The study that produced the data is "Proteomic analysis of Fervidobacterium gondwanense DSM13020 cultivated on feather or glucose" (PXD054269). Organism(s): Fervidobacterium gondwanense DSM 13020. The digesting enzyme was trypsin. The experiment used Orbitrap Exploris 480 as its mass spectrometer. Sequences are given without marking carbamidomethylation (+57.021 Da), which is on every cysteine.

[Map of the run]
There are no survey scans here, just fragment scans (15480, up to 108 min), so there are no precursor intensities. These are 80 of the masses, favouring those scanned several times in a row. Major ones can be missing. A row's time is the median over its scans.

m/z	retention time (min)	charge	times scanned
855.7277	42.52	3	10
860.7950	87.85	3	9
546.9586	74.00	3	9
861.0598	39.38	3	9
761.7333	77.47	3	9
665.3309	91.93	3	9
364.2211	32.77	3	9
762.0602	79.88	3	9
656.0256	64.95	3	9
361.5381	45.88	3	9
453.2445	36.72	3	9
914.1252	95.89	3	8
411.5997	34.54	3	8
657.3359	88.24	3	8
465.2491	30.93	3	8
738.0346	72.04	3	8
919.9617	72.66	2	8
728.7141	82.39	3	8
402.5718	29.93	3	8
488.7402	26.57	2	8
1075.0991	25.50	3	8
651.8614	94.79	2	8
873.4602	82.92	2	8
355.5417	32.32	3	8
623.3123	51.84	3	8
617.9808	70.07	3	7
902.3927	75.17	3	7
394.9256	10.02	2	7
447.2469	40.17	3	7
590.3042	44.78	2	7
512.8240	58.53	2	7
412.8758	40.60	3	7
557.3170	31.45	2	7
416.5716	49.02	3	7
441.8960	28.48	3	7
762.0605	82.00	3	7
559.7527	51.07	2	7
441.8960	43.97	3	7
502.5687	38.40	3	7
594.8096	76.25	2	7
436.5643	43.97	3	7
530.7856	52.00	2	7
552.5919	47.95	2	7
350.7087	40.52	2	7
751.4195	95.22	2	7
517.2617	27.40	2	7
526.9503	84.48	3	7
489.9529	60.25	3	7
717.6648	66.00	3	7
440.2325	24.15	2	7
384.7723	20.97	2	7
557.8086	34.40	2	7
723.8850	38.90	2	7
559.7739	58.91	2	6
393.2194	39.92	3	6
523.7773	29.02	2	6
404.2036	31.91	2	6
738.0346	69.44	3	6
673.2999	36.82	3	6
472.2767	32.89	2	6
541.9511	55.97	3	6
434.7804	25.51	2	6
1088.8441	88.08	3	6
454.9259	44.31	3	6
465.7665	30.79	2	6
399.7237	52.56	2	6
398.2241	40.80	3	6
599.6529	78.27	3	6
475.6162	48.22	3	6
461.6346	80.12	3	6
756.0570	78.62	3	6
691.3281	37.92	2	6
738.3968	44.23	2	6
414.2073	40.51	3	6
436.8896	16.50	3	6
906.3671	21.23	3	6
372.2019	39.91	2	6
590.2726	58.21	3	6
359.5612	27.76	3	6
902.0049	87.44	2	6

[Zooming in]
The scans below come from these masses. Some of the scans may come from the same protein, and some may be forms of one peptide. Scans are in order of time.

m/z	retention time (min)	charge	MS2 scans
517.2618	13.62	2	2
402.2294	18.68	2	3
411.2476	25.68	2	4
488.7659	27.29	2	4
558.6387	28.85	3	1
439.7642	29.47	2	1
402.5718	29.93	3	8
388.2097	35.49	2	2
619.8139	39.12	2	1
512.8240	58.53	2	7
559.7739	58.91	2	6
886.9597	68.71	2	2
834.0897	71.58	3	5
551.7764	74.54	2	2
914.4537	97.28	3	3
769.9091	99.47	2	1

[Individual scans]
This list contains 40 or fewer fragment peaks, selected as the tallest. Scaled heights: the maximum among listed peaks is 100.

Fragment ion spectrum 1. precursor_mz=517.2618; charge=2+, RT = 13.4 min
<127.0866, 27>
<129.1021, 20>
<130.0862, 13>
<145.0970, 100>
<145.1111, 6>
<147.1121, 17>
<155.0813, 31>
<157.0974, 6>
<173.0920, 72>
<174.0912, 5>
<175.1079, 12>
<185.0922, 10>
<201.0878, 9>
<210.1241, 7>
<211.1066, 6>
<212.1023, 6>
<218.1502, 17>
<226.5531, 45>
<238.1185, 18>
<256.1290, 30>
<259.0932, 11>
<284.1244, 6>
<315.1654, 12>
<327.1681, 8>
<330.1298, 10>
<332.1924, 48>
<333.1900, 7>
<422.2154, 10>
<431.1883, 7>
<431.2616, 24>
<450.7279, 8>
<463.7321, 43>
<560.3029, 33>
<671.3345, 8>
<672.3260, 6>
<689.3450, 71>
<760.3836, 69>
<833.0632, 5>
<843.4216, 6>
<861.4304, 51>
Fragment assignments: 147.11 y1 +K, 218.15 y2 +A, 332.19 y3 +N, 431.26 y4 +V, 560.30 y5 +E, 689.35 y6 +E, 760.38 y7 +A, 861.43 y8 +T, 173.09 b2 +AT, 129.10 y1-H2O, 130.09 y1-NH3, 315.17 y3-NH3, 671.33 y6-H2O, 672.33 y6-NH3, 843.42 y8-H2O, 422.22 y8-H2O^2, 155.08 b2-H2O, 256.13 b3-H2O, 327.17 b4-H2O, 145.10 a2, 201.09 int(AE), 259.09 int(EE), 330.13 int(AEE)
Sequences that fit:
1. ATTAEEVNAK (confident, 99%)
From: Glyceraldehyde-3-phosphate dehydrogenase (SAMN02745226_01588, A0A1M7T5U4)

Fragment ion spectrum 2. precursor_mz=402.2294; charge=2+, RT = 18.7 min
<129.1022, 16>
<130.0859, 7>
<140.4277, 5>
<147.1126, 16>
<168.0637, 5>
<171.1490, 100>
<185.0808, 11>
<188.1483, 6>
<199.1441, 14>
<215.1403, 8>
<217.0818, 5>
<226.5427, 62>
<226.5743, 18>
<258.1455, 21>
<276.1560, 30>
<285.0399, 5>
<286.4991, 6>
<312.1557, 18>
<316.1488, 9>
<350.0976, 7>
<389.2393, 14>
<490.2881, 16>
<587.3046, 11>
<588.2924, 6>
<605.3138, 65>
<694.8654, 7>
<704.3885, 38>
Fragment assignments: 147.11 y1 +K, 276.16 y2 +E, 389.24 y3 +I, 490.29 y4 +T, 605.31 y5 +D, 704.39 y6 +V, 199.14 b2 +VV, 129.10 y1-H2O, 130.09 y1-NH3, 258.15 y2-H2O, 587.30 y5-H2O, 588.29 y5-NH3, 171.15 a2, 215.14 int(TI), 217.08 int(DT), 316.15 int(VDT)
Sequences that fit:
1. VVDTIEK (confident, 99%)
From: Glyceraldehyde-3-phosphate dehydrogenase (SAMN02745226_01588, A0A1M7T5U4)

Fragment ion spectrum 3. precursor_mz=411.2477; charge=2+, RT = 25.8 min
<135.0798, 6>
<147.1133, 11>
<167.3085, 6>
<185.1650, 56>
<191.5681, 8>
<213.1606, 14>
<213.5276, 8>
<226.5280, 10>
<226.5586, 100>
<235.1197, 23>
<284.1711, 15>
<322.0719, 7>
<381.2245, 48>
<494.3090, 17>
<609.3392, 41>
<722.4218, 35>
Fragment assignments: 147.11 y1 +K, 284.17 y2 +H, 381.22 y3 +P, 494.31 y4 +L, 609.34 y5 +D, 722.42 y6 +L, 213.16 b2 +VL, 185.17 a2, 235.12 int(PH)
Sequences that fit:
1. VLDLPHK (confident, 99%)
From: Glyceraldehyde-3-phosphate dehydrogenase (SAMN02745226_01588, A0A1M7T5U4)

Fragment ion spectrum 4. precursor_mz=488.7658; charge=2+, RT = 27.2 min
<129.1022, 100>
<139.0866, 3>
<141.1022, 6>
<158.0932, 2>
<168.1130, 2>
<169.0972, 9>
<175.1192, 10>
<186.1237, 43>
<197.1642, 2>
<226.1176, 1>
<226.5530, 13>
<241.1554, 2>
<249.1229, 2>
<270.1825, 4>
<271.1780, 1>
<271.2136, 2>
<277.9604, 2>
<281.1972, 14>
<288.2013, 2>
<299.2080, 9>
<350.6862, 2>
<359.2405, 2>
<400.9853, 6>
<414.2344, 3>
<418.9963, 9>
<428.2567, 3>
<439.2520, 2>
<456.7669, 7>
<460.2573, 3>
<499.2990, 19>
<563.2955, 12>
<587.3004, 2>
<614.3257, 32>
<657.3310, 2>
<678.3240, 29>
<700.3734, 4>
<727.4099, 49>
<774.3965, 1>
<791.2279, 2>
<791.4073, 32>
Fragment assignments: 175.12 y1 +R, 288.20 y2 +L, 359.24 y3 +A, 563.30 y5 +GM(ox), 678.32 y6 +D, 791.41 y7 +L, 460.26 y8^2 +K, 186.12 b2 +GK, 299.21 b3 +L, 414.23 b4 +D, 158.09 y1-NH3, 271.18 y2-NH3, 499.30 y5-CH4SO, 614.33 y6-CH4SO, 727.41 y7-CH4SO, 428.26 y8-CH4SO^2, 168.11 b2-H2O, 169.10 b2-NH3, 281.20 b3-H2O, 271.21 a3, 456.77 parent-CH4SO^2
Sequences that fit:
1. GKLDGM(ox)ALR (confident, 99%)
From: Glyceraldehyde-3-phosphate dehydrogenase (SAMN02745226_01588, A0A1M7T5U4)

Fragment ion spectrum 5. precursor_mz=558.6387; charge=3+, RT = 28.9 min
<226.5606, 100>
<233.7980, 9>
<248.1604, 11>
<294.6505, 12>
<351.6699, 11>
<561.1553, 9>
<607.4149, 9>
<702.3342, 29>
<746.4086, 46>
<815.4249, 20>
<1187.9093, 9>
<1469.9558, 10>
Fragment assignments: 746.41 y8, 294.65 b6^2, 702.33 b7 +N, 351.67 b7^2, 815.42 b8 +I
Sequences that fit:
1. ARAAAM(ox)NIIPTTTGAAK (fairly confident, 90%)
From: Glyceraldehyde-3-phosphate dehydrogenase (SAMN02745226_01588, A0A1M7T5U4)

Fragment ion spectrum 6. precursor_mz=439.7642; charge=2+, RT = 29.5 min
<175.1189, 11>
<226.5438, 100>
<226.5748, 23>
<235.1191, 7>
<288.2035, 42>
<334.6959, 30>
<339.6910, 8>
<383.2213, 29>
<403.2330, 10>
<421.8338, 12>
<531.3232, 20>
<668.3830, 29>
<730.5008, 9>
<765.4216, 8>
Fragment assignments: 175.12 y1 +R, 288.20 y2 +L, 403.23 y3 +D, 531.32 y4 +K, 668.38 y5 +H, 334.70 y5^2, 383.22 y6^2 +P, 235.12 int(PH)
Sequences that fit:
1. LPHKDLR (confident, 99%)
From: Glyceraldehyde-3-phosphate dehydrogenase (SAMN02745226_01588, A0A1M7T5U4)

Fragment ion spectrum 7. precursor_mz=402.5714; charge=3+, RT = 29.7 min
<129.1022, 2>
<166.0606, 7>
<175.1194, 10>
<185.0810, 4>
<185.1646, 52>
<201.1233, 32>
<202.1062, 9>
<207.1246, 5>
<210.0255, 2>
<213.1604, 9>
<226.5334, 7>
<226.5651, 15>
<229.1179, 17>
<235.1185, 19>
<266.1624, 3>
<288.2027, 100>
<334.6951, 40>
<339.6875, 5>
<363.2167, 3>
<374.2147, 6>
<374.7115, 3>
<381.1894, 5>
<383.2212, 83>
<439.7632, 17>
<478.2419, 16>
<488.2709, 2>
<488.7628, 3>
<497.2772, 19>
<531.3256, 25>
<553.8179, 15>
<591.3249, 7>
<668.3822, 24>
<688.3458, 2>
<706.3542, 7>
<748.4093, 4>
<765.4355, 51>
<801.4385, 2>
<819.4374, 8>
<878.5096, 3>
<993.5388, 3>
Against scan 6, the neutral mass is about 327.18 Da heavier. Shared peaks include scan 6's y1, y2, y4, y5, y5^2 and y6^2.
Fragment assignments: 175.12 y1 +R, 288.20 y2 +L, 531.33 y4 +KD, 266.16 y4^2, 668.38 y5 +H, 334.70 y5^2, 765.44 y6 +P, 383.22 y6^2, 439.76 y7^2 +L, 993.54 y8 +D, 497.28 y8^2, 553.82 y9^2 +L, 213.16 b2 +VL, 748.41 y6-NH3, 374.21 y6-H2O^2, 374.71 y6-NH3^2, 488.27 y8-H2O^2, 488.76 y8-NH3^2, 185.16 a2, 201.12 int(LD-CO), 207.12 int(PH-CO), 229.12 int(LD), 235.12 int(PH), 381.19 int(HKD), 478.24 int(PHKD), 591.32 int(PHKDL)
Sequences that fit:
1. VLDLPHKDLR (confident, 99%)
From: Glyceraldehyde-3-phosphate dehydrogenase (SAMN02745226_01588, A0A1M7T5U4)

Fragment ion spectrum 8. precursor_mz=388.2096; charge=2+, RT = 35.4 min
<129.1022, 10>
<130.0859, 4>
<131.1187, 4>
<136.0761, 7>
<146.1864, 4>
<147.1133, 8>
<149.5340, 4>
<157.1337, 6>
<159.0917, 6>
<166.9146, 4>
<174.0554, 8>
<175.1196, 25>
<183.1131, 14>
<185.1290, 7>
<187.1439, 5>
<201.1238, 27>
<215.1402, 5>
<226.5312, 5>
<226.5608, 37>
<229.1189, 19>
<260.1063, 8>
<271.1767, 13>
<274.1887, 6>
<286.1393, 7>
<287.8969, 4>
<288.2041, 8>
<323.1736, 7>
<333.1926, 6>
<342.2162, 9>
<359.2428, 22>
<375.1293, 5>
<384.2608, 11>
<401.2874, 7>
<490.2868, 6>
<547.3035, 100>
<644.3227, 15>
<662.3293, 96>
Against scan 4, this peptide measures about 201.11 Da lighter. Recurring here: that scan's y1, y2 and y3.
Fragment assignments: 175.12 y1 +R, 288.20 y2 +L, 359.24 y3 +A, 490.29 y4 +M, 547.30 y5 +G, 662.33 y6 +D, 229.12 b2 +LD, 286.14 b3 +G, 271.18 y2-NH3, 342.22 y3-NH3, 644.32 y6-H2O, 201.12 a2, 157.13 int(AL-CO), 185.13 int(AL), 260.11 int(GMA)
Sequences that fit:
1. LDGMALR (fairly confident, 95%)
From: Glyceraldehyde-3-phosphate dehydrogenase (SAMN02745226_01588, A0A1M7T5U4)

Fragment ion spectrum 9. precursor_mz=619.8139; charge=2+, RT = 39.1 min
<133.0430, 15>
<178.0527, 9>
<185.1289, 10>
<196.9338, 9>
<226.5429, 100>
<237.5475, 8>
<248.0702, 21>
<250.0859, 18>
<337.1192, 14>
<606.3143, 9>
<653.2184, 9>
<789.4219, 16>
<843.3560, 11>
Fragment assignments: 250.09 y2 +CA, 337.12 y3 +S, 185.13 b2 +LA, 789.42 b7, 133.04 C(cam) immonium
Sequences that fit:
1. LAPEHQIISCA (fairly confident, 90%)
From: Glyceraldehyde-3-phosphate dehydrogenase (SAMN02745226_01588, A0A1M7T5U4)

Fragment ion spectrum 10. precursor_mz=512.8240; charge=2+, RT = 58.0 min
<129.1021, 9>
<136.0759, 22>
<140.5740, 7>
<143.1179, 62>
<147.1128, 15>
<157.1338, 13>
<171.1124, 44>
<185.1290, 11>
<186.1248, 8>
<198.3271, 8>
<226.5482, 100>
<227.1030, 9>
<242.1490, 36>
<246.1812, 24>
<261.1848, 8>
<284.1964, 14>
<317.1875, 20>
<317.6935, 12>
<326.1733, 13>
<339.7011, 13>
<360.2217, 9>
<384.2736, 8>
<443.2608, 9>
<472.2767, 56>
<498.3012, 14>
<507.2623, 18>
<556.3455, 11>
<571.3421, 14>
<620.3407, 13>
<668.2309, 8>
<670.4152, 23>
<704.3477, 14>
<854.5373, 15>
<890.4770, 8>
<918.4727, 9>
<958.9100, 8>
Fragment assignments: 147.11 y1 +K, 246.18 y2 +V, 472.28 y4 +PE, 571.34 y5 +V, 670.42 y6 +V, 854.54 y8 +AL, 171.11 b2 +AV, 242.15 b3 +A, 129.10 y1-H2O, 143.12 a2, 157.13 int(AL-CO), 185.13 int(AL), 227.10 int(PE), 284.20 int(VAL), 326.17 int(VPE)
Sequences that fit:
1. AVALVVPEVK (confident, 99%)
From: Glyceraldehyde-3-phosphate dehydrogenase (SAMN02745226_01588, A0A1M7T5U4)

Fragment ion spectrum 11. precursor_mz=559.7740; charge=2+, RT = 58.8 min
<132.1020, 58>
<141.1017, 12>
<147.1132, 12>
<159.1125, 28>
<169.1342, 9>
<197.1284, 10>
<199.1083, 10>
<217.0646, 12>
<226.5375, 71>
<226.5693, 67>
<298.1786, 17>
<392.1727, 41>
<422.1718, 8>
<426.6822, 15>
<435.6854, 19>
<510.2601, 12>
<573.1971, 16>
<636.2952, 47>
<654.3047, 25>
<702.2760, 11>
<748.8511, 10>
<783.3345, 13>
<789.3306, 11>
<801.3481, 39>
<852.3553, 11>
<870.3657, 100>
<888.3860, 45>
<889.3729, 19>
Fragment assignments: 132.10 y1 +L, 197.13 b2 +VP, 298.18 b3 +T, 510.26 b5 +PD, 654.30 b7 +GS, 801.35 b8 +M(ox), 888.39 b9 +S, 636.30 b7-H2O, 783.33 b8-H2O, 870.37 b9-H2O, 169.13 a2, 199.11 int(PT)
Sequences that fit:
1. VPTPDGSM(ox)SVL (fairly confident, 95%)
From: Glyceraldehyde-3-phosphate dehydrogenase (SAMN02745226_01588, A0A1M7T5U4)

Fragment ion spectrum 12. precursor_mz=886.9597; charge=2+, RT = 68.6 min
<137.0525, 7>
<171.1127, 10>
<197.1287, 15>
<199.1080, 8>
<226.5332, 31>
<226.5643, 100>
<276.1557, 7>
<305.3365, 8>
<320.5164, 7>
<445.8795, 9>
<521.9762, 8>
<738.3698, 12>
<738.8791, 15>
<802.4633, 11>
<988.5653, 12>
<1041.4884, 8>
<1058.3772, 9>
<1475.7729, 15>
Fragment assignments: 276.16 y2 +EK, 802.46 y7, 988.57 y9 +SV, 738.37 y14^2, 197.13 b2 +VP
Sequences that fit:
1. VPTPDGSMSVLSVQVEK (fairly confident, 90%)
From: Glyceraldehyde-3-phosphate dehydrogenase (SAMN02745226_01588, A0A1M7T5U4)

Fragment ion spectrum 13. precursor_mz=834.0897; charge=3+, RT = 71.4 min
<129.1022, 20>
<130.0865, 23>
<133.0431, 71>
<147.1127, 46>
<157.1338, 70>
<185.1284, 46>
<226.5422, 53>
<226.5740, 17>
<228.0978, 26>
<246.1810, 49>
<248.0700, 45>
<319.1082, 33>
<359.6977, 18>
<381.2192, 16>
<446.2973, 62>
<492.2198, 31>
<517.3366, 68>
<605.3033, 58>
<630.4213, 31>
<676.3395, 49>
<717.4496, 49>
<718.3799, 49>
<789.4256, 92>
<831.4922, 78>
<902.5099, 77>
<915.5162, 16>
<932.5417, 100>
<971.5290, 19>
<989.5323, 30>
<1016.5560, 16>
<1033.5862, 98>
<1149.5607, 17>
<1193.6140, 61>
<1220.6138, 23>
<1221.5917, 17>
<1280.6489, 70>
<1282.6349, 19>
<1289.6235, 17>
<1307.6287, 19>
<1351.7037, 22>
Fragment assignments: 147.11 y1 +K, 246.18 y2 +V, 446.30 y4 +SI, 517.34 y5 +A, 630.42 y6 +I, 717.45 y7 +S, 831.49 y8 +N, 932.54 y9 +T, 1033.59 y10 +T, 1193.61 y11 +C, 1280.65 y12 +S, 185.13 b2 +LA, 676.34 b6, 789.43 b7 +I, 902.51 b8 +I, 989.53 b9 +S, 1149.56 b10 +C, 1220.61 b11 +A, 1307.63 b12 +S, 129.10 y1-H2O, 130.09 y1-NH3, 915.52 y9-NH3, 1016.56 y10-NH3, 971.53 b9-H2O, 1289.62 b12-H2O, 157.13 a2, 248.07 int(SC), 319.11 int(SCA), 492.22 int(PEHQ), 605.30 int(PEHQI), 133.04 C(cam) immonium
Sequences that fit:
1. LAPEHQIISCASCTTNSIASIVK (confident, 99%)
From: Glyceraldehyde-3-phosphate dehydrogenase (SAMN02745226_01588, A0A1M7T5U4)

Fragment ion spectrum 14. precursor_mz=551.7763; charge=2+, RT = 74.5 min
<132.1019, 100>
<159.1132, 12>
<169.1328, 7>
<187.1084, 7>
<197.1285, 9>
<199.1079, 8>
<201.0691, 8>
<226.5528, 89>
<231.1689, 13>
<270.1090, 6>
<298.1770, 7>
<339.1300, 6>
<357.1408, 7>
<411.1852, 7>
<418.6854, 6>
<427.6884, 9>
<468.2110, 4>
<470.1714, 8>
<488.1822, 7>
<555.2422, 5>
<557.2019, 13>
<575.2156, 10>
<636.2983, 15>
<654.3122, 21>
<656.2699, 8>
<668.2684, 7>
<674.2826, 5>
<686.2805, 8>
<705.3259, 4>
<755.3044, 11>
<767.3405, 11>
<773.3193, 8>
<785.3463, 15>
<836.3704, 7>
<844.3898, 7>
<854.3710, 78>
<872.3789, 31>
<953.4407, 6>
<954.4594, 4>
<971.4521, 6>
Relative to scan 11, this peptide measures about 16.00 Da lighter. Shared peaks include that scan's b2, b3, b7 and y1. Shifted by that mass: scan 11's b8 to 785.35, b9 to 872.38.
Fragment assignments: 132.10 y1 +L, 231.17 y2 +V, 197.13 b2 +VP, 298.18 b3 +T, 654.31 b7, 785.35 b8 +M, 872.38 b9 +S, 971.45 b10 +V, 636.30 b7-H2O, 767.34 b8-H2O, 854.37 b9-H2O, 953.44 b10-H2O, 169.13 a2, 844.39 a9, 159.11 int(SV-CO), 187.11 int(SV), 199.11 int(PT), 270.11 int(PDG), 357.14 int(PDGS), 411.19 int(PTPD), 468.21 int(PTPDG), 488.18 int(PDGSM), 555.24 int(PTPDGS), 575.22 int(PDGSMS)
Sequences that fit:
1. VPTPDGSMSVL (confident, 99%)
From: Glyceraldehyde-3-phosphate dehydrogenase (SAMN02745226_01588, A0A1M7T5U4)

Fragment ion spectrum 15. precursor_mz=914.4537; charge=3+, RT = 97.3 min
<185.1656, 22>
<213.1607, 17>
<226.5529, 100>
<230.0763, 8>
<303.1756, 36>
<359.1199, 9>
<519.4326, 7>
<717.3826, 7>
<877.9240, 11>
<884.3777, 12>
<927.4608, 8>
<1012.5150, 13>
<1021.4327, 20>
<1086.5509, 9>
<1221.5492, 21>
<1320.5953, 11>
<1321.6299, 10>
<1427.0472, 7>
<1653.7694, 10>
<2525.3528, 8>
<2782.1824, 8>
Fragment assignments: 303.18 y2 +QR, 884.38 y7, 1021.43 y8 +H, 1221.55 y10 +TV, 1320.60 y11 +V, 1653.77 y14 +GYL, 877.92 y15^2 +T, 927.46 y16^2 +V, 1012.52 y18^2 +GI, 1321.63 y23^2, 213.16 b2 +VL, 185.17 a2, 230.08 int(ND), 359.12 int(NDE)
Sequences that fit:
1. VLNDEFGIVTGYLVTVHSYTN(deam)DQR (leaning, 75%)
From: Glyceraldehyde-3-phosphate dehydrogenase (SAMN02745226_01588, A0A1M7T5U4), if the peptide is right

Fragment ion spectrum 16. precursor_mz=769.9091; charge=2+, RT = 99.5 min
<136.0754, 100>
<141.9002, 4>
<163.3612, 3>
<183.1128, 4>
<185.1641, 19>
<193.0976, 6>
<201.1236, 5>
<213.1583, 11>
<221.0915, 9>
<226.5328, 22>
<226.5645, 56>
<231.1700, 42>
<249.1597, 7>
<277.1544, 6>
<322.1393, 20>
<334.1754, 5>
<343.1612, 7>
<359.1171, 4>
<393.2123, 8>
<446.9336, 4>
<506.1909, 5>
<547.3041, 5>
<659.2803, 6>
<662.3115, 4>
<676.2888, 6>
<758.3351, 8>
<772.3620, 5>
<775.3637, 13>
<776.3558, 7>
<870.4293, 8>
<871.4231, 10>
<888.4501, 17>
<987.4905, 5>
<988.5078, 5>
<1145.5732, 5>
Fragment assignments: 231.17 y2 +LV, 213.16 b2 +VL, 775.36 b7, 888.45 b8 +I, 1145.57 b11 +VTG, 758.34 b7-NH3, 870.43 b8-H2O, 871.42 b8-NH3, 185.16 a2, 183.11 int(VT-H2O), 193.10 int(GY-CO), 201.12 int(VT), 221.09 int(GY), 249.16 int(YL-CO), 277.15 int(YL), 322.14 int(TGY), 334.18 int(GYL), 343.16 int(LND), 359.12 int(NDE), 506.19 int(NDEF), 136.08 Y immonium
Sequences that fit:
1. VLNDEFGIVTGYLV (fairly confident, 85%)
From: Glyceraldehyde-3-phosphate dehydrogenase (SAMN02745226_01588, A0A1M7T5U4)

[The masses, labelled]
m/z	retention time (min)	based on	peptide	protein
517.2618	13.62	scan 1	ATTAEEVNAK	Glyceraldehyde-3-phosphate dehydrogenase (A0A1M7T5U4)
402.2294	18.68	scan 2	VVDTIEK	Glyceraldehyde-3-phosphate dehydrogenase (A0A1M7T5U4)
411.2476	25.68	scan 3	VLDLPHK	Glyceraldehyde-3-phosphate dehydrogenase (A0A1M7T5U4)
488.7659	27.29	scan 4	GKLDGM(ox)ALR	Glyceraldehyde-3-phosphate dehydrogenase (A0A1M7T5U4)
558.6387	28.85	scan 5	ARAAAM(ox)NIIPTTTGAAK	Glyceraldehyde-3-phosphate dehydrogenase (A0A1M7T5U4)
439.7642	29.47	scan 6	LPHKDLR	Glyceraldehyde-3-phosphate dehydrogenase (A0A1M7T5U4)
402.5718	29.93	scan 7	VLDLPHKDLR	Glyceraldehyde-3-phosphate dehydrogenase (A0A1M7T5U4)
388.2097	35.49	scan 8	LDGMALR	Glyceraldehyde-3-phosphate dehydrogenase (A0A1M7T5U4)
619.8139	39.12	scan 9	LAPEHQIISCA	Glyceraldehyde-3-phosphate dehydrogenase (A0A1M7T5U4)
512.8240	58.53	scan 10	AVALVVPEVK	Glyceraldehyde-3-phosphate dehydrogenase (A0A1M7T5U4)
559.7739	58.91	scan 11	VPTPDGSM(ox)SVL	Glyceraldehyde-3-phosphate dehydrogenase (A0A1M7T5U4)
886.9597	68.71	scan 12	VPTPDGSMSVLSVQVEK	Glyceraldehyde-3-phosphate dehydrogenase (A0A1M7T5U4)
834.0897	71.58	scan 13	LAPEHQIISCASCTTNSIASIVK	Glyceraldehyde-3-phosphate dehydrogenase (A0A1M7T5U4)
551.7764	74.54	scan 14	VPTPDGSMSVL	Glyceraldehyde-3-phosphate dehydrogenase (A0A1M7T5U4)
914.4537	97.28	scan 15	VLNDEFGIVTGYLVTVHSYTN(deam)DQR (uncertain)	Glyceraldehyde-3-phosphate dehydrogenase (A0A1M7T5U4), if the peptide is right
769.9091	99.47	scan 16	VLNDEFGIVTGYLV	Glyceraldehyde-3-phosphate dehydrogenase (A0A1M7T5U4)

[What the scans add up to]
- Scans 1, 2, 3, 4, 5, 6, 7, 8, 9, 10, 11, 12, 13, 14 and 16: 14 peptides of Glyceraldehyde-3-phosphate dehydrogenase (SAMN02745226_01588, A0A1M7T5U4). These scans cover residues 138-174, 185-194, 196-258 and 321-327 of its 332 residues. Scan 15 may belong here too.